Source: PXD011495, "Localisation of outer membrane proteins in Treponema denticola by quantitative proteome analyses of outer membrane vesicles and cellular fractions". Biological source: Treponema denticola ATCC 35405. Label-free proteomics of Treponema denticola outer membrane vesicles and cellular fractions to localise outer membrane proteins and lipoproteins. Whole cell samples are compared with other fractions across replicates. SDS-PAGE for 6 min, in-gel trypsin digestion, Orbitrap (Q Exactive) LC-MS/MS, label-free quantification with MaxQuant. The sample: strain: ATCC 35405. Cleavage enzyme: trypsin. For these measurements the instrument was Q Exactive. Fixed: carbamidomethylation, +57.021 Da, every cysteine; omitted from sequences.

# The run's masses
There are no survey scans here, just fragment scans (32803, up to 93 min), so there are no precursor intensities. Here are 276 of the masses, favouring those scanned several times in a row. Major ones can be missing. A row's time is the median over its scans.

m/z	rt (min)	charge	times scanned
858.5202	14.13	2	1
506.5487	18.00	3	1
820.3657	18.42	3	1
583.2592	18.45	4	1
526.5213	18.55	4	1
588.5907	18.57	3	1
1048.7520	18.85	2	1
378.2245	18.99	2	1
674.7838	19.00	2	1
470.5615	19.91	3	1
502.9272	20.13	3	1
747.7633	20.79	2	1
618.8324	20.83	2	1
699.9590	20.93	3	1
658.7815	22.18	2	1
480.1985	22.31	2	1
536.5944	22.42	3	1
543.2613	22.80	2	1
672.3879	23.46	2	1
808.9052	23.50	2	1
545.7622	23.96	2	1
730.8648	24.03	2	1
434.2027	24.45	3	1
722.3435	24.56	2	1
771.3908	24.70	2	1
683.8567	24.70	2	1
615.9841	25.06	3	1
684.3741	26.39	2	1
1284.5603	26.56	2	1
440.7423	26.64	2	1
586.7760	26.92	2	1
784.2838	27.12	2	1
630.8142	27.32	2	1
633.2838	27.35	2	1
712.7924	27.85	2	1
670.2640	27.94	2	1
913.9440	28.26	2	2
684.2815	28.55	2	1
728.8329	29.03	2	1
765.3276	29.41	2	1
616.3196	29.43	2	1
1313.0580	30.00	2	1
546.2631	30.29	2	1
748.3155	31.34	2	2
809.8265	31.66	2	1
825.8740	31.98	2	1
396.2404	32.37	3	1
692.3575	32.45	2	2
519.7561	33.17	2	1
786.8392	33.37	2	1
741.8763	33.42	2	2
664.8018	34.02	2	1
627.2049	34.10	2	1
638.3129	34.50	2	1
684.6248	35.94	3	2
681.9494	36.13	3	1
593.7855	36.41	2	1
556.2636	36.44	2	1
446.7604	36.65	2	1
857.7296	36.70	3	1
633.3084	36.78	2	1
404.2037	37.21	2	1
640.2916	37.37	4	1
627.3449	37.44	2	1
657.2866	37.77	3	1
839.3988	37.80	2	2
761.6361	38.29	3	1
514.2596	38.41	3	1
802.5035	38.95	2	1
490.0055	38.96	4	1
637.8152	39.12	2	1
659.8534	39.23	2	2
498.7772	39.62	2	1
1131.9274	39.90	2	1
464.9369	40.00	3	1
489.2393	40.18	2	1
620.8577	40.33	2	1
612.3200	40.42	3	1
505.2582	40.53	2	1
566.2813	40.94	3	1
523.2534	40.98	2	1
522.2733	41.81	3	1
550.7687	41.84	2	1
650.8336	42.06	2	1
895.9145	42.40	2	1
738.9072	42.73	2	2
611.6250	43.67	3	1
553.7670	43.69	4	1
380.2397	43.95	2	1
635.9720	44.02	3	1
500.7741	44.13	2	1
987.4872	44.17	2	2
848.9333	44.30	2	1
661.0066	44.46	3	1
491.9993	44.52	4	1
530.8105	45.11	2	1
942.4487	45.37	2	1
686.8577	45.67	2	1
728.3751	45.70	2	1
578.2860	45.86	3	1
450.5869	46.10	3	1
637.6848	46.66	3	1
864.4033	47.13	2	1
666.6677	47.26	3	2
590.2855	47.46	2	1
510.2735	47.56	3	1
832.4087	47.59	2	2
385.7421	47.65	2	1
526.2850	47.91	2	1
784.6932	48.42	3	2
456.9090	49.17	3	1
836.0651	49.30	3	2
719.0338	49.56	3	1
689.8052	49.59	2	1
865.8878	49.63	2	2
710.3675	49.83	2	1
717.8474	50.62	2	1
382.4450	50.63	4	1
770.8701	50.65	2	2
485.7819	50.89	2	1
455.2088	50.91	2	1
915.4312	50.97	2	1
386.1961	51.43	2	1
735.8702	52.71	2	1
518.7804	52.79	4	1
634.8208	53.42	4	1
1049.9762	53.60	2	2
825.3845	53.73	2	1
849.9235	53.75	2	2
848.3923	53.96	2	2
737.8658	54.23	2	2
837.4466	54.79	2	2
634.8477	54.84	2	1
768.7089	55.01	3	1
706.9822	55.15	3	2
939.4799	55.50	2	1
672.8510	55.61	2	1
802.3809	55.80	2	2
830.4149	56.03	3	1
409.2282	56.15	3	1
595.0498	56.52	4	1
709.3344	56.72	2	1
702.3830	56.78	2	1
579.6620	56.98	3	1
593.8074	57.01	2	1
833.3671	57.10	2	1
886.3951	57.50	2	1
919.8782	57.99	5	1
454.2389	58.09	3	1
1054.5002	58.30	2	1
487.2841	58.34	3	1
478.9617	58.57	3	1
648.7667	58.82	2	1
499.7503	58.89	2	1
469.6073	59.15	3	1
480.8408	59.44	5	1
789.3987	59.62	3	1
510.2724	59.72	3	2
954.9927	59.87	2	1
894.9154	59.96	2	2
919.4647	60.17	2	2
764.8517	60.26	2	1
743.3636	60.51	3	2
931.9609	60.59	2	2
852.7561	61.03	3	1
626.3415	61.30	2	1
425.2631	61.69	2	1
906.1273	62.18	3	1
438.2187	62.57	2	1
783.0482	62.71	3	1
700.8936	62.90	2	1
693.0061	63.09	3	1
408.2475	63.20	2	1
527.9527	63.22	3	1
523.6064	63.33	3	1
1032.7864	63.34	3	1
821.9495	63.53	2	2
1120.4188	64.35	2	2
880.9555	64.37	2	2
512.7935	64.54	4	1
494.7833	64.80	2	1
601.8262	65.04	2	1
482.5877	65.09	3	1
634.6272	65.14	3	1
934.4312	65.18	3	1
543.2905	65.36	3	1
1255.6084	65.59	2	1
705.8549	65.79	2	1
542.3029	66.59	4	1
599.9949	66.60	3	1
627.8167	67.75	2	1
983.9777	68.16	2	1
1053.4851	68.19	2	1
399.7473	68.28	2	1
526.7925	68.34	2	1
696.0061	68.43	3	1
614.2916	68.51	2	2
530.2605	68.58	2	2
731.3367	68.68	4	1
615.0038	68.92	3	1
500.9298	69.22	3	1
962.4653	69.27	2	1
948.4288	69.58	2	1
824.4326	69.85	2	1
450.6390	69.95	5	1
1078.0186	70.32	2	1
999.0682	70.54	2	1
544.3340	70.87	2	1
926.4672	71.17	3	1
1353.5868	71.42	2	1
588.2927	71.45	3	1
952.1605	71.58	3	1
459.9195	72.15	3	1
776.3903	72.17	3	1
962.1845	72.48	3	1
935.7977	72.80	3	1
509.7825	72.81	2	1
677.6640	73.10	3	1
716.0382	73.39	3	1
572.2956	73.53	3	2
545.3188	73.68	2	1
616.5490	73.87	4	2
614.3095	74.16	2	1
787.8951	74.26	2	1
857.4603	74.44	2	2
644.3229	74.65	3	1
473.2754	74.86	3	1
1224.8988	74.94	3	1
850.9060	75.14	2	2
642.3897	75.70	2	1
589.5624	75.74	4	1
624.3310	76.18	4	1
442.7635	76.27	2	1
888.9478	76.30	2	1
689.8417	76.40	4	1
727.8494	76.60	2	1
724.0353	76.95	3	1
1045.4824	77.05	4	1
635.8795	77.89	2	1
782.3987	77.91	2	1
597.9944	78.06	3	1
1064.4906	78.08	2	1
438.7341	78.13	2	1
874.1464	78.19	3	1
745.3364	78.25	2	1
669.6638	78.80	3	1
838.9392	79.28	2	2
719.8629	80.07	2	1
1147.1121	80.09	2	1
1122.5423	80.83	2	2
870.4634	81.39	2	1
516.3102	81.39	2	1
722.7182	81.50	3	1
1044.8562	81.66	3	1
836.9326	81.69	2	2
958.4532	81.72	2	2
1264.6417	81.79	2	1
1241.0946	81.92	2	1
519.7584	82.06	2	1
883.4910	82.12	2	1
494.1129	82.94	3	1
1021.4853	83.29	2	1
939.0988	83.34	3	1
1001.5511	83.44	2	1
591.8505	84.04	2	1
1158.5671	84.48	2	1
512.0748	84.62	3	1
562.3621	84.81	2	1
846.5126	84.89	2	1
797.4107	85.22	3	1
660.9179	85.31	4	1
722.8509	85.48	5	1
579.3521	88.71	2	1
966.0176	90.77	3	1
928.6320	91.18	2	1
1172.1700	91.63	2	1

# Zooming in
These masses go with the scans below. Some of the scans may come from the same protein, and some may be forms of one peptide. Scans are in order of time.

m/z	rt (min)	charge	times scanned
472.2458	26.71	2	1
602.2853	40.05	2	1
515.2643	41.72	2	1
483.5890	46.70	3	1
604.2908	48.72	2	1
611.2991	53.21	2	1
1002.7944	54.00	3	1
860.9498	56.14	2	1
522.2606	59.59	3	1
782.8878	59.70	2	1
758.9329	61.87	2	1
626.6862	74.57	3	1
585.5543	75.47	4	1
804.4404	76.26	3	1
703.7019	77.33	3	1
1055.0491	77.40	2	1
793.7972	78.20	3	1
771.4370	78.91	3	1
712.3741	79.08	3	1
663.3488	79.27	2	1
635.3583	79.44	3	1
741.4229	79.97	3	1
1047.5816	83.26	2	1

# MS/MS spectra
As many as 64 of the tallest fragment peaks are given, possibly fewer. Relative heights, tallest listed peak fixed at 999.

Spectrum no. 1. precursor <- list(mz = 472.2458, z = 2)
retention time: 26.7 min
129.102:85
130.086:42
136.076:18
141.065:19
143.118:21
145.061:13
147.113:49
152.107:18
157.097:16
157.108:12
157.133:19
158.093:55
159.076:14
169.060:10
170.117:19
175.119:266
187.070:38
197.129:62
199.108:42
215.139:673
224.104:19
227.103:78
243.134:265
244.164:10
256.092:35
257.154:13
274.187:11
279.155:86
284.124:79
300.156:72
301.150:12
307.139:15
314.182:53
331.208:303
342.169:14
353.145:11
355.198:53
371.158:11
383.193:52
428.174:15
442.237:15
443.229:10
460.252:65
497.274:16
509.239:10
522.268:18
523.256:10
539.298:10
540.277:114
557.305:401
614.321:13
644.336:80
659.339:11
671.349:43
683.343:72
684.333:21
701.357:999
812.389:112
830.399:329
First choice: LEGSPEGVR (confidence 99%)
From: Large ribosomal subunit protein bL25 (rplY, Q73N16)
Fragment annotation: 701.357: y7; 215.139: a2; 557.305: y5; 830.399: y8; 331.208: y3; 175.119: y1; 243.134: b2; 540.277: y5-NH3; 812.389: y8-H2O; 279.155: y5^2+; 129.102: int. GV-CO; 644.336: y6; 284.124: int. PEG; 227.103: int. PE; 300.156: b3; 683.343: y7-H2O; 460.252: y4; 158.093: y1-NH3; 314.182: y3-NH3; 383.193: int. PEGV; 199.108: int. PE-CO; 187.070: int. EG; 684.333: y7-NH3; 157.097: int. GV; 442.237: y4-H2O; 159.076: int. EG-CO; 145.061: int. GS; 157.108: y1-H2O; 274.187: y2; 371.158: int. EGSP; 443.229: y4-NH3; 539.298: y5-H2O; 169.060: int. EG-H2O

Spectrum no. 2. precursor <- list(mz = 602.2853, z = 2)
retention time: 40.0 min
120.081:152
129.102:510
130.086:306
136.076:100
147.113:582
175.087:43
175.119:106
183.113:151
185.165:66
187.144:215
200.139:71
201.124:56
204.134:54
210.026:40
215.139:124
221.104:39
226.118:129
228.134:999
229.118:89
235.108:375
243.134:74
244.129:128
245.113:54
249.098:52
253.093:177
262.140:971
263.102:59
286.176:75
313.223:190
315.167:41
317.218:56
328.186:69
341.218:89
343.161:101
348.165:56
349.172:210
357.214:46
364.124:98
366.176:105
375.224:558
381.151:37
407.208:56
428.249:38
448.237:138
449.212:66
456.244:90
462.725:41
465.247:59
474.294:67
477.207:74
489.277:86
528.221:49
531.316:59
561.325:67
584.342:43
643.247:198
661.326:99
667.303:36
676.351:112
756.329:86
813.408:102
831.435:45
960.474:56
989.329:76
First choice: DFQHDIVSDK (confidence 99%)
From: Large ribosomal subunit protein bL25 (rplY, Q73N16)
Fragment annotation: 262.140: y2; 147.113: y1; 129.102: y1-H2O; 235.108: a2; 130.086: y1-NH3; 349.172: y3; 643.247: b5; 253.093: int. HD; 120.081: immonium F; 448.237: y4; 244.129: y2-H2O; 676.351: y6; 366.176: int. HDI; 813.408: y7; 229.118: int. DI; 756.329: b6; 328.186: int. DIV; 561.325: y5; 465.247: int. HDIV; 263.102: b2; 407.208: y7^2+; 201.124: int. DI-CO; 245.113: y2-NH3; 528.221: b4; 462.725: y8-NH3^2+; 381.151: int. QHD
Another precursor seems to contribute: LEEGIGDVNTR/2 at m/z 601.80, with 175.119: y1; 243.134: b2; 489.277: y4; 661.326: y6; 831.435: y8; 960.474: y9

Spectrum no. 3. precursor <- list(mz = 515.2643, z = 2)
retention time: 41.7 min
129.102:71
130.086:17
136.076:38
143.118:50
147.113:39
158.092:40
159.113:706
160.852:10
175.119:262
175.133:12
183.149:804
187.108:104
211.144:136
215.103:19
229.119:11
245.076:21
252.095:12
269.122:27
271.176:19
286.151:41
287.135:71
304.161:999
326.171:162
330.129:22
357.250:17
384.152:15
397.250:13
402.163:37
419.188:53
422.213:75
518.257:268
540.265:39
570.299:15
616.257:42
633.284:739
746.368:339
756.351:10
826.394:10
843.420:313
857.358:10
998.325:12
First choice: SVPIDVDER (confidence 99%)
From: Large ribosomal subunit protein bL25 (rplY, Q73N16)
Fragment annotation: 304.161: y2; 183.149: int. PI-CO; 633.284: y5; 159.113: a2; 746.368: y6; 843.420: y7; 518.257: y4; 175.119: y1; 326.171: int. PID; 211.144: int. PI; 187.108: b2; 422.213: y7^2+; 287.135: y2-NH3; 419.188: y3; 616.257: y5-NH3; 286.151: y2-H2O; 158.092: y1-NH3; 540.265: int. PIDVD; 402.163: y3-NH3; 330.129: int. DVD; 245.076: int. DE; 215.103: int. DV; 229.119: int. ID; 826.394: y7-NH3

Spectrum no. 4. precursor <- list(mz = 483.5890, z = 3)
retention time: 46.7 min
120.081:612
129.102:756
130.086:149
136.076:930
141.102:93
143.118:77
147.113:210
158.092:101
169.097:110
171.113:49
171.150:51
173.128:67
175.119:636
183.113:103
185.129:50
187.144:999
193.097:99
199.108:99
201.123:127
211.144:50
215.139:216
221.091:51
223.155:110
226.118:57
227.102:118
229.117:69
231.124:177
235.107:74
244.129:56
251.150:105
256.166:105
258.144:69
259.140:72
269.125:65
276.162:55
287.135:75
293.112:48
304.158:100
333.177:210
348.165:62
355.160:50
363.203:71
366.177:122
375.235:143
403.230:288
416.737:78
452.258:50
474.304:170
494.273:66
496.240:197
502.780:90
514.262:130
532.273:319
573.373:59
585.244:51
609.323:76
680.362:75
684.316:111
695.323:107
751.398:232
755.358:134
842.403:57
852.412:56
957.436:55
First choice: IKHIDFYEVER (confidence 98%)
From: Large ribosomal subunit protein bL25 (rplY, Q73N16)
Fragment annotation: 136.076: immonium Y; 175.119: y1; 120.081: immonium F; 532.273: y4; 403.230: y3; 514.262: y4-H2O; 366.177: int. HID; 158.092: y1-NH3; 304.158: y2; 287.135: y2-NH3; 494.273: int. KHID; 842.403: y6; 957.436: y7

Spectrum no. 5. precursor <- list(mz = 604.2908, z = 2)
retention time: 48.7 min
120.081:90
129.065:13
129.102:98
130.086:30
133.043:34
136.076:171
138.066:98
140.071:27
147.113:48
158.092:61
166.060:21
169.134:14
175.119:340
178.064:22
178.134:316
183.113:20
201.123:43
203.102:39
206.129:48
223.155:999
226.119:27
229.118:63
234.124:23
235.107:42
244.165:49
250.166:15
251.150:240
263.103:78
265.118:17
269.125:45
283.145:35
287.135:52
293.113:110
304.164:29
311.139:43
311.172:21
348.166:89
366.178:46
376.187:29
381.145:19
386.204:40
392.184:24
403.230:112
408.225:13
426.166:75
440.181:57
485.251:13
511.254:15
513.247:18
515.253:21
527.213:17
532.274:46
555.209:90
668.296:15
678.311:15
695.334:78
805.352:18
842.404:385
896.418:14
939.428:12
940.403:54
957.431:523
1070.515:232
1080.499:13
Relative to scan 4, this peptide measures about 241.18 Da lighter. Shared peaks include scan 4's y1, y2, y3, y4, y6 and y7.
First choice: HIDFYEVER (confidence 99%)
From: Large ribosomal subunit protein bL25 (rplY, Q73N16)
Fragment annotation: 223.155: a2; 957.431: y7; 842.404: y6; 175.119: y1; 251.150: b2; 1070.515: y8; 136.076: immonium Y; 403.230: y3; 293.113: int. YE; 555.209: int. DFYE; 120.081: immonium F; 695.334: y5; 263.103: int. DF; 426.166: int. DFY; 229.118: int. ID; 158.092: y1-NH3; 440.181: int. FYE; 940.403: y7-NH3; 287.135: y2-NH3; 366.178: b3; 532.274: y4; 311.139: int. FY; 201.123: int. ID-CO; 235.107: int. DF-CO; 386.204: y3-NH3; 283.145: int. FY-CO; 376.187: int. IDF; 304.164: y2; 392.184: int. YEV; 513.247: b4; 805.352: b6; 265.118: int. YE-CO; 678.311: y5-NH3; 485.251: a4; 939.428: y7-H2O

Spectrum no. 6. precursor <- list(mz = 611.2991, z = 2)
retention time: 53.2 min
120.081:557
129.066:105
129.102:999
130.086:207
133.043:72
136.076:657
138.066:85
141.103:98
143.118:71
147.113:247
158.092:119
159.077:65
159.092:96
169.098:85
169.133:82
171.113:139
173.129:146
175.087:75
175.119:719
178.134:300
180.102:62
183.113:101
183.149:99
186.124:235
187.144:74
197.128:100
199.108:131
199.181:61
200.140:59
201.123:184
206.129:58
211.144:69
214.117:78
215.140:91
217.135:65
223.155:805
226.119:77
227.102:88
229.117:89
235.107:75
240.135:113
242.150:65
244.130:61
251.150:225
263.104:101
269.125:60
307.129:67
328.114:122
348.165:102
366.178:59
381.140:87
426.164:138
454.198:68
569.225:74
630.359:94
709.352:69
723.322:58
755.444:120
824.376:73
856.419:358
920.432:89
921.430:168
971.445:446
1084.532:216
First choice: HIDFYE(me)VER (confidence 45%); or HIDFYEVE(me)R (confidence 45%)
The site of the modification is ambiguous.
From: Large ribosomal subunit protein bL25 (rplY, Q73N16)
Fragment annotation (top candidate): 223.155: a2; 175.119: y1; 136.076: immonium Y; 120.081: immonium F; 971.445: y7; 856.419: y6; 251.150: b2; 1084.532: y8; 201.123: int. ID-CO; 426.164: int. DFY; 158.092: y1-NH3; 348.165: b3-H2O; 263.104: int. DF; 229.117: int. ID; 235.107: int. DF-CO; 569.225: int. DFYE(me); 709.352: y5; 454.198: int. FYE(me); 307.129: int. YE(me); 366.178: b3

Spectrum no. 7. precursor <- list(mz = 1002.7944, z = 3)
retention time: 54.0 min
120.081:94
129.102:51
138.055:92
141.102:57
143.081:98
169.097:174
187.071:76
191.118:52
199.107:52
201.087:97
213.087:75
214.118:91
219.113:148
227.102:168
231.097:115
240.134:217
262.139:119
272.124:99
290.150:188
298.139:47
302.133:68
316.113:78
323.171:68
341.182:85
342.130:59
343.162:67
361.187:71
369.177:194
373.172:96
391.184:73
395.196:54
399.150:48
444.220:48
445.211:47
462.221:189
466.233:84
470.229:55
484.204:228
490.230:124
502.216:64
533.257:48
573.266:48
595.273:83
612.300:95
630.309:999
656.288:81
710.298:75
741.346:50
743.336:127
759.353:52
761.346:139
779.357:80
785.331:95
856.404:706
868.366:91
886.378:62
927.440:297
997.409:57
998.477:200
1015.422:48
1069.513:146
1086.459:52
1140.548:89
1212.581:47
First choice: FAAAESTTPAATEGEETEAAAAAPEPAAEDK picked at isotope +2 (confidence 99%)
From: Large ribosomal subunit protein bL25 (rplY, Q73N16)
Fragment annotation: 630.309: y6; 856.404: y8; 927.440: y9; 484.204: int. PAAED; 240.134: int. PAA; 998.477: y10; 369.177: int. AAPE; 462.221: y4; 290.150: b3; 169.097: int. PA; 227.102: int. PE; 219.113: b2; 1069.513: y11; 761.346: b8-H2O; 490.230: b5; 262.139: y2; 231.097: int. TE; 272.124: int. AAE; 143.081: int. AA; 201.087: int. AE; 373.172: y3-H2O; 612.300: y6-H2O; 120.081: immonium F; 214.118: int. AAA; 1140.548: y12; 341.182: int. TPAA; 466.233: int. PEPAA; 595.273: int. PEPAAE; 779.357: b8; 316.113: int. EGE; 187.071: int. EG; 213.087: int. TE-H2O; 391.184: y3; 361.187: b4; 302.133: int. ATE; 343.162: int. AAAE; 141.102: int. PA-CO; 759.353: y7; 199.107: int. TP; 191.118: a2; 129.102: y1-H2O; 741.346: y7-H2O; 533.257: y5; 298.139: int. APE

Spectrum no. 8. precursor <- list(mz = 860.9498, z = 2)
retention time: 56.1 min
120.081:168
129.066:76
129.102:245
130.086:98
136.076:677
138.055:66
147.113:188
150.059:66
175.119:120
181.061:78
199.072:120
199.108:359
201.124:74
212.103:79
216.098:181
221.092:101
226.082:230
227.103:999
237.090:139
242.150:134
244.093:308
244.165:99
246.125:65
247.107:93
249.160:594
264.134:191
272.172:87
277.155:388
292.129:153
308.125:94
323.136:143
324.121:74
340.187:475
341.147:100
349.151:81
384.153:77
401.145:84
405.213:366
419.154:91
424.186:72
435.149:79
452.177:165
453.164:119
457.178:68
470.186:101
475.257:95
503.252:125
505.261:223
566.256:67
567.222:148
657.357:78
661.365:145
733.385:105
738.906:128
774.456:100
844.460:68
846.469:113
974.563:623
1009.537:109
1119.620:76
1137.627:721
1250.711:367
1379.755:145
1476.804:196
First choice: ENPELYLSIRPSSSK picked at isotope +1 (confidence 99%)
From: Uncharacterized protein (TDE_1533, Q73MH5)
Fragment annotation: 227.103: int. PE; 1137.627: y10; 136.076: immonium Y; 974.563: y9; 249.160: int. LY-CO; 340.187: int. PEL; 277.155: int. LY; 1250.711: y11; 199.108: int. PE-CO; 244.093: b2; 129.102: y1-H2O; 226.082: b2-H2O; 505.261: y5; 1476.804: y13; 147.113: y1; 216.098: a2; 452.177: b4-H2O; 661.365: y6; 1379.755: y12; 323.136: b3-H2O; 738.906: y13^2+; 503.252: int. PELY; 453.164: b4-NH3; 470.186: b4; 341.147: b3; 130.086: y1-NH3; 212.103: int. NP; 1119.620: y10-H2O; 201.124: int. LS; 324.121: b3-NH3; 844.460: y8-NH3

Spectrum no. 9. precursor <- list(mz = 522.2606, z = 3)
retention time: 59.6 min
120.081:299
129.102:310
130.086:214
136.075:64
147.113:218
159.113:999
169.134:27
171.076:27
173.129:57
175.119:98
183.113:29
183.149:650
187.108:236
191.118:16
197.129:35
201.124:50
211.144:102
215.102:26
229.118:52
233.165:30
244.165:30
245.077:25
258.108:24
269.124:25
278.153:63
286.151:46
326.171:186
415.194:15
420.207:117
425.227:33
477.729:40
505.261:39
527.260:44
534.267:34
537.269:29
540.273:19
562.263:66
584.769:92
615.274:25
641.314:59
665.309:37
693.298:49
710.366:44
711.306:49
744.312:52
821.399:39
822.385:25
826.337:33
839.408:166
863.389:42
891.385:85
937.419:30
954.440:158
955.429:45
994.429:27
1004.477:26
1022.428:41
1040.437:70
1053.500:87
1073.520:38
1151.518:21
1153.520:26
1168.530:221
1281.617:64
Relative to scan 3, this peptide measures about 535.25 Da heavier. Shared peaks include scan 3's b2. Shifted by that mass: that scan's y1 to 710.366 (y5 here), y2 to 839.408 (y6 here), y3 to 954.440 (y7 here), y4 to 1053.500 (y8 here), y5 to 1168.530 (y9 here).
First choice: SVPIDVDEREFMK (confidence 99%)
From: Large ribosomal subunit protein bL25 (rplY, Q73N16)
Fragment annotation: 159.113: a2; 183.149: int. PI-CO; 129.102: y1-H2O; 120.081: immonium F; 187.108: b2; 1168.530: y9; 147.113: y1; 130.086: y1-NH3; 326.171: int. PID; 839.408: y6; 954.440: y7; 420.207: y6^2+; 211.144: int. PI; 584.769: y9^2+; 1053.500: y8; 562.263: b10-NH3^2+; 1281.617: y10; 278.153: y2; 641.314: y10^2+; 229.118: int. ID; 201.124: int. ID-CO; 286.151: int. ER; 527.260: y8^2+; 710.366: y5; 821.399: y6-H2O; 197.129: int. VP; 425.227: y3; 937.419: y7-NH3; 169.134: int. VP-CO; 215.102: int. DV; 822.385: y6-NH3; 269.124: y4-NH3^2+; 245.077: int. DE; 1151.518: y9-NH3; 415.194: int. ERE

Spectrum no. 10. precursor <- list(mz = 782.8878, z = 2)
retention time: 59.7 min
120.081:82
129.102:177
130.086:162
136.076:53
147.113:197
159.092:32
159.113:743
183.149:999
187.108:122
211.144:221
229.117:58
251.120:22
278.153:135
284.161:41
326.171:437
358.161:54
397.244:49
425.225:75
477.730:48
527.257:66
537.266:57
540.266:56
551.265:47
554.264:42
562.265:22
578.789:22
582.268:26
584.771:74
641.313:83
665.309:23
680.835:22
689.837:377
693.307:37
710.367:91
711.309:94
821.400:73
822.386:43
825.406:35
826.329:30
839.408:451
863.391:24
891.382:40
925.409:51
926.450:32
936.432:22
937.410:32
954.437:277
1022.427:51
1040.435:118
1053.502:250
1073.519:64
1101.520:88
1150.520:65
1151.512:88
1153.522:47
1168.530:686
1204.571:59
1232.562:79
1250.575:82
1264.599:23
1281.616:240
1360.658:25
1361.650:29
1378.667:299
Same neutral mass as scan 9, in a different charge state and at about the same time. Shared peaks include that scan's y6, y7, y8, y8^2+, y9, y9^2+, y10 and y10^2+.
First choice: SVPIDVDEREFMK (confidence 99%)
From: Large ribosomal subunit protein bL25 (rplY, Q73N16)
Fragment annotation: 183.149: int. PI-CO; 159.113: a2; 1168.530: y9; 839.408: y6; 326.171: int. PID; 689.837: y11^2+; 1378.667: y11; 954.437: y7; 1053.502: y8; 1281.616: y10; 211.144: int. PI; 147.113: y1; 129.102: y1-H2O; 130.086: y1-NH3; 278.153: y2; 187.108: b2; 710.367: y5; 1151.512: y9-NH3; 641.313: y10^2+; 120.081: immonium F; 425.225: y3; 584.771: y9^2+; 821.400: y6-H2O; 527.257: y8^2+; 1150.520: y9-H2O; 229.117: int. ID; 540.266: int. PIDVD; 397.244: b4; 822.386: y6-NH3; 554.264: y4; 284.161: b3; 937.410: y7-NH3; 1361.650: y11-NH3; 1360.658: y11-H2O; 1264.599: y10-NH3; 562.265: b10-NH3^2+; 680.835: y11-H2O^2+; 936.432: y7-H2O

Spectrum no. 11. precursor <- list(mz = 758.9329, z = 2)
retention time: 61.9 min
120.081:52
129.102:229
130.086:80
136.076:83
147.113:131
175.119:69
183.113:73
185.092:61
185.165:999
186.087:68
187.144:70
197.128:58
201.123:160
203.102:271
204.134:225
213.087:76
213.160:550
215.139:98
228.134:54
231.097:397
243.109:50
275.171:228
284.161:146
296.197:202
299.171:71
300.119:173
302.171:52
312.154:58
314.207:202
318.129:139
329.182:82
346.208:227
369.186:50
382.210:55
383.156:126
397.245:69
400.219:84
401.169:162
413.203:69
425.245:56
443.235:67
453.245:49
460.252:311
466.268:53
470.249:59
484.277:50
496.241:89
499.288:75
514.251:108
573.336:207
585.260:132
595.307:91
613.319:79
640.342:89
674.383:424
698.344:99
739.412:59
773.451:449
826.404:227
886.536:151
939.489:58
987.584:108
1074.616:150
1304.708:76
First choice: LVTESTIVTLNAAGK (confidence 99%)
From: Large ribosomal subunit protein bL25 (rplY, Q73N16)
Fragment annotation: 185.165: a2; 213.160: b2; 773.451: y8; 674.383: y7; 231.097: int. TE; 460.252: y5; 203.102: int. TE-CO; 129.102: y1-H2O; 275.171: y3; 346.208: y4; 204.134: y2; 573.336: y6; 314.207: b3; 296.197: b3-H2O; 300.119: int. TES-H2O; 201.123: int. VT; 886.536: y9; 1074.616: y11; 284.161: int. STI-H2O; 318.129: int. TES; 147.113: y1; 987.584: y10; 215.139: int. TI; 400.219: int. TLNA; 329.182: y4-NH3; 130.086: y1-NH3; 613.319: b6-H2O; 213.087: int. TE-H2O; 1304.708: y13; 183.113: int. VT-H2O; 299.171: int. LNA; 187.144: int. TI-CO; 186.087: int. NA; 197.128: int. TI-H2O; 228.134: int. LN; 302.171: int. STI

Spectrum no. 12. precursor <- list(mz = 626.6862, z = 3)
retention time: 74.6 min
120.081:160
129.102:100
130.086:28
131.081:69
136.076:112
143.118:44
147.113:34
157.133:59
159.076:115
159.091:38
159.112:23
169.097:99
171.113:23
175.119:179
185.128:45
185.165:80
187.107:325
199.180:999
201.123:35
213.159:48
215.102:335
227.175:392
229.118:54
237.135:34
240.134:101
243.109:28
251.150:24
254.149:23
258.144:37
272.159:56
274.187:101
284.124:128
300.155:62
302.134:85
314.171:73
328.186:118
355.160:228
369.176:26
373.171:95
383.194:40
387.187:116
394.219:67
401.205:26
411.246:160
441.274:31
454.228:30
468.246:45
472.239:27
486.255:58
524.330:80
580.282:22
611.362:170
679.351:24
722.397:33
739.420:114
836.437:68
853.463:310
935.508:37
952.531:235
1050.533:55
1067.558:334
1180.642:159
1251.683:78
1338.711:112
First choice: IIVDVSALDVNQSLHVR (confidence 99%)
From: Large ribosomal subunit protein bL25 (rplY, Q73N16)
Fragment annotation: 199.180: a2; 227.175: b2; 215.102: int. VD; 1067.558: y9; 187.107: int. VS; 853.463: y7; 952.531: y8; 175.119: y1; 611.362: y5; 411.246: y3; 1180.642: y10; 284.124: int. DVS-H2O; 328.186: int. IVD; 387.187: int. SALD; 159.076: int. SA; 739.420: y6; 1338.711: y12; 240.134: int. VSA-H2O; 274.187: y2; 169.097: int. VS-H2O; 373.171: int. DVSA; 302.134: int. DVS; 185.165: int. IV-CO; 524.330: y4; 1251.683: y11; 314.171: int. VDV; 131.081: int. SA-CO; 836.437: y7-NH3; 394.219: y3-NH3; 300.155: int. ALD; 157.133: int. AL-CO; 272.159: int. SAL; 1050.533: y9-NH3; 229.118: int. LD; 213.159: int. IV; 185.128: int. AL; 258.144: int. VSA; 935.508: y8-NH3; 201.123: int. SL; 237.135: int. HV; 722.397: y6-NH3; 441.274: b4; 243.109: int. NQ; 401.205: int. VDVS; 251.150: int. LH; 159.112: int. VS-CO; 254.149: int. SAL-H2O

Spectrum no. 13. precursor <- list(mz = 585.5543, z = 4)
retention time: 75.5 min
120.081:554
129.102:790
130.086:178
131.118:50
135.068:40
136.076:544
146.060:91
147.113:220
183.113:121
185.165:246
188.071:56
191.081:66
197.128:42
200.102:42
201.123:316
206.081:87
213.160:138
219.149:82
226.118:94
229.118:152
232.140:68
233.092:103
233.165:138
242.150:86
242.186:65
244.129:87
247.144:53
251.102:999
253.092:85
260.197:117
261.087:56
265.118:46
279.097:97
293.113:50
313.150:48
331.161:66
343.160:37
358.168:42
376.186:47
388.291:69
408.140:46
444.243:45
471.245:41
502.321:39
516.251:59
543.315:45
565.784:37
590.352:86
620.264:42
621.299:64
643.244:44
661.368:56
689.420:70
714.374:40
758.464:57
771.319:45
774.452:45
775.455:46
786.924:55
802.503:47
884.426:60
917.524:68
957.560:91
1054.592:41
First choice: DYEVFIKDFQHDIVSDKIK (confidence 99%)
From: Large ribosomal subunit protein bL25 (rplY, Q73N16)
Fragment annotation: 251.102: a2; 129.102: y1-H2O; 120.081: immonium F; 136.076: immonium Y; 201.123: int. EV-CO; 185.165: int. IV-CO; 147.113: y1; 130.086: y1-NH3; 229.118: int. EV; 213.160: int. IV; 260.197: y2; 279.097: b2; 244.129: int. KD; 590.352: y5; 253.092: int. HD; 219.149: int. VF-CO; 689.420: y6; 388.291: y3; 917.524: y8; 331.161: int. SDK; 242.186: y2-H2O; 261.087: b2-H2O; 786.924: y13^2+; 247.144: int. VF; 293.113: int. YE; 313.150: int. SDK-H2O; 376.186: int. EVF; 802.503: y7; 408.140: b3; 265.118: int. YE-CO; 444.243: int. SDKI; 1054.592: y9

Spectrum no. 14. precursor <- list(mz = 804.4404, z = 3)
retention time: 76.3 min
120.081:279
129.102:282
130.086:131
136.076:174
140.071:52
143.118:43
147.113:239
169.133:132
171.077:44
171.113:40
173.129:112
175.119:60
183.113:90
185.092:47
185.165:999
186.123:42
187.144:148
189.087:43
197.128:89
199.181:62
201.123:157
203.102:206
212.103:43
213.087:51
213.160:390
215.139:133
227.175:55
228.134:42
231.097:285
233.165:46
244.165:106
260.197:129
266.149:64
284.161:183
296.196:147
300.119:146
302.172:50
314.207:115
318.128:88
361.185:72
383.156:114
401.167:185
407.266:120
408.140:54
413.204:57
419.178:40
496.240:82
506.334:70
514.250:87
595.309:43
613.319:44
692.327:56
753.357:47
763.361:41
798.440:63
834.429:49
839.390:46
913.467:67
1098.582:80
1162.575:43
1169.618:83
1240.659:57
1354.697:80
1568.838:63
Against scan 11, the neutral mass is about 894.45 Da heavier. Shared peaks include scan 11's b2, b3 and y1. Moved by the same mass: scan 11's y2 to 1098.582 (y9 here), y3 to 1169.618 (y10 here), y4 to 1240.659 (y11 here), y5 to 1354.697 (y12 here), y7 to 1568.838 (y14 here).
First choice: LVTESTIVTLNAAGKDYEVFIK (confidence 99%)
From: Large ribosomal subunit protein bL25 (rplY, Q73N16)
Fragment annotation: 185.165: a2; 213.160: b2; 231.097: int. TE; 129.102: y1-H2O; 120.081: immonium F; 147.113: y1; 203.102: int. TE-CO; 284.161: int. STI-H2O; 136.076: immonium Y; 201.123: int. VT; 187.144: int. TI-CO; 296.196: b3-H2O; 300.119: int. TES-H2O; 215.139: int. TI; 130.086: y1-NH3; 260.197: y2; 407.266: y3; 314.207: b3; 173.129: int. VT-CO; 183.113: int. VT-H2O; 197.128: int. TI-H2O; 318.128: int. TES; 1169.618: y10; 1098.582: y9; 1354.697: y12; 506.334: y4; 913.467: y7; 1568.838: y14; 798.440: y6; 1240.659: y11; 408.140: int. DYE; 213.087: int. TE-H2O; 302.172: int. STI; 613.319: b6-H2O; 171.077: int. ST-H2O; 189.087: int. ST; 186.123: int. GK; 228.134: int. LN; 419.178: int. TEST

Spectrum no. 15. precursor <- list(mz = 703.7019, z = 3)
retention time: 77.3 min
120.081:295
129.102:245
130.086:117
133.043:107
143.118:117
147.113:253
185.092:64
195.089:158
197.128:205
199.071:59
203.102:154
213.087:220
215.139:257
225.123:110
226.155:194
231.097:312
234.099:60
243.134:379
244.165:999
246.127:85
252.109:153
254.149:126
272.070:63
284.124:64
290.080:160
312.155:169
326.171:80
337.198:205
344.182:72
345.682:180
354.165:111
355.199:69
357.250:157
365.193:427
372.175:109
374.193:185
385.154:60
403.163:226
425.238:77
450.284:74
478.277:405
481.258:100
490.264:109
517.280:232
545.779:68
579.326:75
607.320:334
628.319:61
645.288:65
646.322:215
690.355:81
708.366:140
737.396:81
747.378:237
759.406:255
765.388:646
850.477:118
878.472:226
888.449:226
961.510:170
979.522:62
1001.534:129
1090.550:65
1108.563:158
First choice: HGGILETGITELELECLPK (confidence 99%)
From: Large ribosomal subunit protein bL25 (rplY, Q73N16)
Fragment annotation: 244.165: y2; 765.388: b8; 365.193: b4; 478.277: b5; 243.134: int. LE; 607.320: b6; 231.097: int. ET; 215.139: int. IT; 759.406: y6; 147.113: y1; 129.102: y1-H2O; 747.378: b8-H2O; 517.280: y4; 878.472: b9; 888.449: y7; 403.163: int. LEC; 213.087: int. ET-H2O; 646.322: y5; 197.128: int. IT-H2O; 337.198: a4; 226.155: y2-H2O; 374.193: b8-H2O^2+; 345.682: b7-H2O^2+; 961.510: b10-H2O; 290.080: int. EC; 1108.563: b11; 195.089: b2; 357.250: y3; 203.102: int. ET-CO; 252.109: b3; 708.366: b7; 1001.534: y8; 850.477: a9; 130.086: y1-NH3; 354.165: int. ELE-H2O; 225.123: int. LE-H2O; 490.264: b10^2+; 372.175: int. ELE; 133.043: immonium C(cam); 481.258: b10-H2O^2+; 690.355: b7-H2O; 737.396: a8; 326.171: int. LET-H2O; 579.326: a6; 450.284: a5; 344.182: int. LET; 545.779: b11-H2O^2+; 1090.550: b11-H2O; 272.070: int. EC-H2O; 979.522: b10; 385.154: int. LEC-H2O; 234.099: b3-H2O

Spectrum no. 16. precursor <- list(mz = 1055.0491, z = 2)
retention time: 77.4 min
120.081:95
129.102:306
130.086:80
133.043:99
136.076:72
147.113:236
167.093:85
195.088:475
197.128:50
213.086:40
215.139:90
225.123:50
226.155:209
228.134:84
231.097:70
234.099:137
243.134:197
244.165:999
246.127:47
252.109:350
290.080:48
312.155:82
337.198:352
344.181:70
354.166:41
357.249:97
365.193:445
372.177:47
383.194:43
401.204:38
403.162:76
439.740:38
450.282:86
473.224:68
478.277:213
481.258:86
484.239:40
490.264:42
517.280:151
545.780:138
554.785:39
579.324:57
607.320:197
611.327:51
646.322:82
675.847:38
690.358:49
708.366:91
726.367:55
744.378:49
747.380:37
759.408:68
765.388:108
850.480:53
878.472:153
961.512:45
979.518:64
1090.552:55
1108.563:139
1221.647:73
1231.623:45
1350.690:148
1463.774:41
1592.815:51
Same neutral mass as scan 15, at another charge and at about the same time. Recurring here: that scan's b10^2+, b11, y1, y2, y3, y4, y5 and y6.
First choice: HGGILETGITELELECLPK (confidence 99%)
From: Large ribosomal subunit protein bL25 (rplY, Q73N16)
Fragment annotation: 244.165: y2; 195.088: b2; 365.193: b4; 337.198: a4; 252.109: b3; 129.102: y1-H2O; 147.113: y1; 478.277: b5; 226.155: y2-H2O; 607.320: b6; 243.134: int. LE; 878.472: b9; 517.280: y4; 1350.690: b13; 1108.563: b11; 545.780: b11-H2O^2+; 234.099: b3-H2O; 765.388: b8; 133.043: immonium C(cam); 357.249: y3; 708.366: b7; 215.139: int. IT; 450.282: a5; 481.258: b10-H2O^2+; 167.093: a2; 228.134: int. GGI; 646.322: y5; 130.086: y1-NH3; 403.162: int. LEC; 1221.647: b12; 231.097: int. ET; 344.181: int. LET; 473.224: int. TELE; 759.408: y6; 979.518: b10; 579.324: a6; 1090.552: b11-H2O; 850.480: a9; 1592.815: b15; 611.327: b12^2+; 225.123: int. LE-H2O; 197.128: int. IT-H2O; 690.358: b7-H2O; 290.080: int. EC; 372.177: int. ELE; 961.512: b10-H2O; 1231.623: y10; 490.264: b10^2+; 354.166: int. ELE-H2O; 1463.774: b14; 213.086: int. ET-H2O; 554.785: b11^2+; 439.740: b9^2+; 675.847: b13^2+; 401.204: int. LETG; 747.380: b8-H2O

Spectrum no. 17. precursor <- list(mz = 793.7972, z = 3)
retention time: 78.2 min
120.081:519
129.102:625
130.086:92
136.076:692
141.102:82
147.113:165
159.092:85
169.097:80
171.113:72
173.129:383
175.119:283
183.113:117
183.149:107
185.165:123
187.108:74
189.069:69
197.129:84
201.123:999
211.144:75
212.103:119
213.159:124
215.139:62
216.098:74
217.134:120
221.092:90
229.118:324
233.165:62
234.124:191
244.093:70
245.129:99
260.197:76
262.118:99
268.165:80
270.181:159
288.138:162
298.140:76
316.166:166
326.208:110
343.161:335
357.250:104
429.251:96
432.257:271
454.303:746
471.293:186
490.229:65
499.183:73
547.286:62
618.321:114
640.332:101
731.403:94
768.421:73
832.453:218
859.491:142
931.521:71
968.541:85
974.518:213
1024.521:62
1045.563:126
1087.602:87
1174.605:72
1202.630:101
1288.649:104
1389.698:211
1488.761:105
First choice: TVKPIGSGLDVTVEPFALVPPIK picked at isotope +2 (confidence 85%)
From: Uncharacterized protein (TDE_1533, Q73MH5)
Fragment annotation: 201.123: b2; 454.303: y4; 129.102: y1-H2O; 120.081: immonium F; 173.129: a2; 316.166: int. PFA; 147.113: y1; 270.181: b5^2+; 183.113: b2-H2O; 357.250: y3; 429.251: int. PFAL; 130.086: y1-NH3; 968.541: b10; 268.165: int. PIG; 260.197: y2

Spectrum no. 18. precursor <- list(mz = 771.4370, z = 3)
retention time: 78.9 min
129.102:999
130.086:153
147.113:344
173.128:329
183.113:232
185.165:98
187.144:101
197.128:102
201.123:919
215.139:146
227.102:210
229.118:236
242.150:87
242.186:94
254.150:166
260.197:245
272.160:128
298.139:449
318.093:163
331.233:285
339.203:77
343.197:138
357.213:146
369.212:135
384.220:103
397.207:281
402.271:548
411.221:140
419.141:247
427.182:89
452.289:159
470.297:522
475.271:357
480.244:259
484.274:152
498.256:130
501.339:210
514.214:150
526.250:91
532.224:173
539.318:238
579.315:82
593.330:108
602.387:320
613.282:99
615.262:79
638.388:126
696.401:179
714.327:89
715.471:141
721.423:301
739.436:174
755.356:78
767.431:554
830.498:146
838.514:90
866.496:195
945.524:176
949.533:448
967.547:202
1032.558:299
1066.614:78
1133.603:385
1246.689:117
First choice: DIKLPEAVTVLTSDDITVAAIK (confidence 99%)
From: Large ribosomal subunit protein bL25 (rplY, Q73N16)
Fragment annotation: 129.102: y1-H2O; 201.123: a2; 767.431: b7; 402.271: y4; 470.297: b4; 298.139: int. PEA; 949.533: b9-H2O; 1133.603: y11; 475.271: b9-H2O^2+; 147.113: y1; 602.387: y6; 1032.558: y10; 331.233: y3; 397.207: int. PEAV; 419.141: int. TSDD; 260.197: y2; 229.118: b2; 227.102: int. PE; 501.339: y5; 967.547: b9; 866.496: b8; 945.524: y9; 739.436: a7; 254.150: int. AVT-H2O; 318.093: int. SDD; 452.289: b4-H2O; 130.086: y1-NH3; 484.274: b9^2+; 215.139: int. LT; 830.498: y8; 357.213: b3; 715.471: y7; 411.221: int. LPEA; 343.197: int. TVAA; 498.256: int. PEAVT; 272.160: int. AVT; 1246.689: y12; 384.220: b7^2+; 197.128: int. LT-H2O; 187.144: int. LT-CO; 242.186: y2-H2O; 242.150: int. VAA; 1066.614: b10; 339.203: b3-H2O

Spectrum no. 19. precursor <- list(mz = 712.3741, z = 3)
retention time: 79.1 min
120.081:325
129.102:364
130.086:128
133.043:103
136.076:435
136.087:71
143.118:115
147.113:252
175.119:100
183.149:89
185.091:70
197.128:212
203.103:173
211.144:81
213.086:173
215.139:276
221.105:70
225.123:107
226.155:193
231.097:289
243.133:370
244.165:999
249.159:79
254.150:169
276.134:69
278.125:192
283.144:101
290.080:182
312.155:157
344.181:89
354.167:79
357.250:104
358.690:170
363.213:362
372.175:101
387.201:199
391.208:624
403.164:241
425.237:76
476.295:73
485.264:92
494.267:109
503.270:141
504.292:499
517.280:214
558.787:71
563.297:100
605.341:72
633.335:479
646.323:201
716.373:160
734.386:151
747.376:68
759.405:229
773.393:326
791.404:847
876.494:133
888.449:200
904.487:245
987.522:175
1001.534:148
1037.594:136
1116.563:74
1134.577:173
Compared with scan 15, this peptide measures about 26.02 Da heavier. The peaks in common include that scan's y1, y2, y3, y4, y5, y6, y7 and y8. Moved by the same mass: scan 15's b2 to 221.105, b3 to 278.125, b4 to 391.208, b5 to 504.292, b6 to 633.335.
First choice: (+26)-HGGILETGITELELECLPK (confidence 85%)
From: Large ribosomal subunit protein bL25 (rplY, Q73N16)
Fragment annotation: 244.165: y2; 791.404: b8; 391.208: b4; 504.292: b5; 633.335: b6; 243.133: int. LE; 129.102: y1-H2O; 363.213: a4; 773.393: b8-H2O; 231.097: int. ET; 215.139: int. IT; 147.113: y1; 904.487: b9; 403.164: int. LEC; 759.405: y6; 517.280: y4; 197.128: int. IT-H2O; 646.323: y5; 888.449: y7; 387.201: b8-H2O^2+; 226.155: y2-H2O; 278.125: b3; 290.080: int. EC; 987.522: b10-H2O; 1134.577: b11; 213.086: int. ET-H2O; 203.103: int. ET-CO; 358.690: b7-H2O^2+; 716.373: b7-H2O; 734.386: b7; 1001.534: y8; 503.270: b10^2+; 876.494: a9; 130.086: y1-NH3; 494.267: b10-H2O^2+; 225.123: int. LE-H2O; 357.250: y3; 133.043: immonium C(cam); 372.175: int. ELE; 485.264: int. ELEL; 183.149: int. LP-CO; 344.181: int. LET; 211.144: int. LP; 354.167: int. ELE-H2O; 1116.563: b11-H2O; 476.295: a5; 605.341: a6; 558.787: b11-H2O^2+; 136.087: a1; 221.105: b2

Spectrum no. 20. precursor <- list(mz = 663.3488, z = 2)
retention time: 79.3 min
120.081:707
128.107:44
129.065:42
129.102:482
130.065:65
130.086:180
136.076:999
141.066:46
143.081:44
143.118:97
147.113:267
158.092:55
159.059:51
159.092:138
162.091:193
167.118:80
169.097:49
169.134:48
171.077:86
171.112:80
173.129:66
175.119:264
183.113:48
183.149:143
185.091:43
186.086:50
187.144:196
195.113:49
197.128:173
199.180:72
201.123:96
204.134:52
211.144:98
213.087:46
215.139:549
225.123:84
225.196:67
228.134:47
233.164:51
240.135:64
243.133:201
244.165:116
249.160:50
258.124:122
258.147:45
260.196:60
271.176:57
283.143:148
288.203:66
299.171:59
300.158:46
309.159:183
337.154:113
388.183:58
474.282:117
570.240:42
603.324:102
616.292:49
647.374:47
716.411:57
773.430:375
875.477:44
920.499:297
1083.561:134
First choice: ELYFGLEWIR (confidence 99%)
From: Uncharacterized protein (TDE_1533, Q73MH5)
Fragment annotation: 136.076: immonium Y; 120.081: immonium F; 215.139: a2; 773.430: y6; 920.499: y7; 175.119: y1; 243.133: b2; 159.092: immonium W; 1083.561: y8; 474.282: y3; 603.324: y4; 143.118: int. GL-CO; 225.123: b2-H2O; 171.112: int. GL; 288.203: y2; 388.183: b3-H2O; 271.176: y2-NH3; 716.411: y5; 158.092: y1-NH3

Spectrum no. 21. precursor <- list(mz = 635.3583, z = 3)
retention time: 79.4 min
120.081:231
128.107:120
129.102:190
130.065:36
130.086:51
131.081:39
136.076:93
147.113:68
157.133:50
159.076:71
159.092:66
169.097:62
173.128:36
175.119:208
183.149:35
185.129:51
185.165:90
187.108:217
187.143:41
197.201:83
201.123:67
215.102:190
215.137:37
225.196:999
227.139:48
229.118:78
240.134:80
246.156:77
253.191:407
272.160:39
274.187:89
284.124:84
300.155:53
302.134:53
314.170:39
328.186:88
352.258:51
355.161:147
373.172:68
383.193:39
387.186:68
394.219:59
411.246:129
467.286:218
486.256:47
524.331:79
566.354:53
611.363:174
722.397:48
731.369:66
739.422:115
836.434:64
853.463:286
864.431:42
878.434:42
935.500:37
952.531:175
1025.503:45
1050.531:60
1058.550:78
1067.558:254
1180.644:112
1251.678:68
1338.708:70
Relative to scan 12, the neutral mass is about 26.02 Da heavier. Shared peaks include that scan's y4, y5, y6, y7, y9, y10, y11 and y12. Moved by the same mass: that scan's b2 to 253.191, b4 to 467.286.
First choice: (+26)-IIVDVSALDVNQSLHVR (confidence 90%)
From: Large ribosomal subunit protein bL25 (rplY, Q73N16)
Fragment annotation: 225.196: a2; 253.191: b2; 853.463: y7; 1067.558: y9; 467.286: b4; 187.108: int. VS; 175.119: y1; 215.102: int. VD; 952.531: b9; 611.363: y5; 411.246: y3; 739.422: y6; 1180.644: y10; 274.187: y2; 328.186: int. IVD; 284.124: int. DVS-H2O; 524.331: y4; 229.118: int. LD; 159.076: int. SA; 1338.708: y12; 373.172: int. DVSA; 1251.678: y11; 387.186: int. SALD; 201.123: int. SL; 836.434: y7-NH3; 169.097: int. VS-H2O; 1050.531: y9-NH3; 394.219: y3-NH3; 302.134: int. DVS; 566.354: b5; 300.155: int. ALD; 352.258: b3; 185.129: int. AL; 157.133: int. AL-CO; 722.397: y6-NH3; 272.160: int. SAL; 314.170: int. VDV; 131.081: int. SA-CO; 935.500: y8-NH3; 173.128: int. SL-CO

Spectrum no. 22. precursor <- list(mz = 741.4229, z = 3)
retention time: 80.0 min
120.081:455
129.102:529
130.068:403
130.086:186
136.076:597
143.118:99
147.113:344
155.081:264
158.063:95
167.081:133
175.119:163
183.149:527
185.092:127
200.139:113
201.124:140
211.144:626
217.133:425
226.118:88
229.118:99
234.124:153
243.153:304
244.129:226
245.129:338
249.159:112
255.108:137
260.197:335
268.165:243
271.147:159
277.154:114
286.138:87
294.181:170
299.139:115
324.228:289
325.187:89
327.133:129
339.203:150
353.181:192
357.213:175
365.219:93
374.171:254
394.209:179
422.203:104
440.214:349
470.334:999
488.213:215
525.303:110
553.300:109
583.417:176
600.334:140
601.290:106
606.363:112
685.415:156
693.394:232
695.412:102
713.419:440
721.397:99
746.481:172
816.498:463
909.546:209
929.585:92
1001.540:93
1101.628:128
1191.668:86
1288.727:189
First choice: KDISVGIPFENLYYLPLLK (confidence 98%)
From: Uncharacterized protein (TDE_1533, Q73MH5)
Fragment annotation: 470.334: y4; 136.076: immonium Y; 129.102: y1-H2O; 120.081: immonium F; 713.419: b7; 147.113: y1; 260.197: y2; 324.228: int. LPL; 374.171: int. PFE; 268.165: int. GIP; 244.129: b2; 488.213: int. PFEN; 909.546: y7; 130.086: y1-NH3; 583.417: y5; 357.213: b3; 746.481: y6; 339.203: b3-H2O; 600.334: b6; 525.303: b5-H2O; 553.300: int. LYYL; 695.412: b7-H2O; 226.118: b2-H2O

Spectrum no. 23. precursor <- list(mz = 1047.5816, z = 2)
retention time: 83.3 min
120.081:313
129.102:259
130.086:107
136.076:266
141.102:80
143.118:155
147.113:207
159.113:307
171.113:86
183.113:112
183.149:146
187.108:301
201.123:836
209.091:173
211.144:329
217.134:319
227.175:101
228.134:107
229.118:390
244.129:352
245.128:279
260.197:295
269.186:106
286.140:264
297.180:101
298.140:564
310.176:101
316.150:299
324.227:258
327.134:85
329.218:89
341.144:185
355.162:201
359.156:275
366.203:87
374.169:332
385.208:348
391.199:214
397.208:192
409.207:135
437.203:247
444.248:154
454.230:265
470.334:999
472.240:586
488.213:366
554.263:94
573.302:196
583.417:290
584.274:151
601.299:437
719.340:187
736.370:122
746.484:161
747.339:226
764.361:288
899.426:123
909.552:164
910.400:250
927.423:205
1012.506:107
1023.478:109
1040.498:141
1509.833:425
Relative to scan 22, this peptide measures about 128.10 Da lighter. Recurring here: that scan's y1, y2, y4, y5, y6 and y7. Shifted by that mass: scan 22's b3 to 229.118 (b2 here), b6 to 472.240 (b5 here).
First choice: DISVGIPFENLYYLPLLK (confidence 99%)
From: Uncharacterized protein (TDE_1533, Q73MH5)
Fragment annotation: 470.334: y4; 201.123: a2; 472.240: b5; 298.140: b3-H2O; 601.299: int. PFENL; 1509.833: y12; 229.118: b2; 488.213: int. PFEN; 244.129: int. SVG; 374.169: int. PFE; 211.144: int. IP; 217.134: int. PF-CO; 120.081: immonium F; 159.113: int. SV-CO; 187.108: int. SV; 316.150: b3; 260.197: y2; 583.417: y5; 764.361: int. PFENLY; 245.128: int. PF; 136.076: immonium Y; 454.230: b5-H2O; 129.102: y1-H2O; 324.227: int. LPL; 391.199: int. NLY; 147.113: y1; 397.208: b4-H2O; 909.552: y7; 746.484: y6; 143.118: int. GI-CO; 444.248: a5; 183.149: int. IP-CO; 228.134: int. NL; 130.086: y1-NH3; 227.175: int. LL; 554.263: int. NLYY; 171.113: int. GI; 327.134: int. YY

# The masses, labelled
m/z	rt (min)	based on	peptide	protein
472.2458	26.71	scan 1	LEGSPEGVR	rplY
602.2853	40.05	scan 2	DFQHDIVSDK	rplY
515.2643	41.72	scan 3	SVPIDVDER	rplY
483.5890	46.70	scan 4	IKHIDFYEVER	rplY
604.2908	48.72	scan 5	HIDFYEVER	rplY
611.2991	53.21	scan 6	HIDFYE(me)VER (site uncertain)	rplY
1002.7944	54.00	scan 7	FAAAESTTPAATEGEETEAAAAAPEPAAEDK picked at isotope +2	rplY
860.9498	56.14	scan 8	ENPELYLSIRPSSSK picked at isotope +1	Uncharacterized protein (Q73MH5)
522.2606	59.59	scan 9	SVPIDVDEREFMK	rplY
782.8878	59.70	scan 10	SVPIDVDEREFMK	rplY
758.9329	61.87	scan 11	LVTESTIVTLNAAGK	rplY
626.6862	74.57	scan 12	IIVDVSALDVNQSLHVR	rplY
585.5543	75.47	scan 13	DYEVFIKDFQHDIVSDKIK	rplY
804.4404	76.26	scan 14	LVTESTIVTLNAAGKDYEVFIK	rplY
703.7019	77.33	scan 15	HGGILETGITELELECLPK	rplY
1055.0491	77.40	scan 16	HGGILETGITELELECLPK	rplY
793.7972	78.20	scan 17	TVKPIGSGLDVTVEPFALVPPIK picked at isotope +2	Uncharacterized protein (Q73MH5)
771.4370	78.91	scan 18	DIKLPEAVTVLTSDDITVAAIK	rplY
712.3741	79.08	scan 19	(+26)-HGGILETGITELELECLPK	rplY
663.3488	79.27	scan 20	ELYFGLEWIR	Uncharacterized protein (Q73MH5)
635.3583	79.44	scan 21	(+26)-IIVDVSALDVNQSLHVR	rplY
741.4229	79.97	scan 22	KDISVGIPFENLYYLPLLK	Uncharacterized protein (Q73MH5)
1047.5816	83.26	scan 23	DISVGIPFENLYYLPLLK	Uncharacterized protein (Q73MH5)

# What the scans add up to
- Scans 1, 2, 3, 4, 5, 6, 7, 9, 10, 11, 12, 13, 14, 15, 16, 18, 19 and 21: 13 peptides of Large ribosomal subunit protein bL25 (rplY, Q73N16). These scans cover residues 39-51, 55-97, 109-136 and 142-211 of its 211 residues.
- Scans 8, 17, 20, 22 and 23: 5 peptides of Uncharacterized protein (TDE_1533, Q73MH5). These scans cover residues 149-163, 179-197, 325-334 and 348-370 of its 487 residues.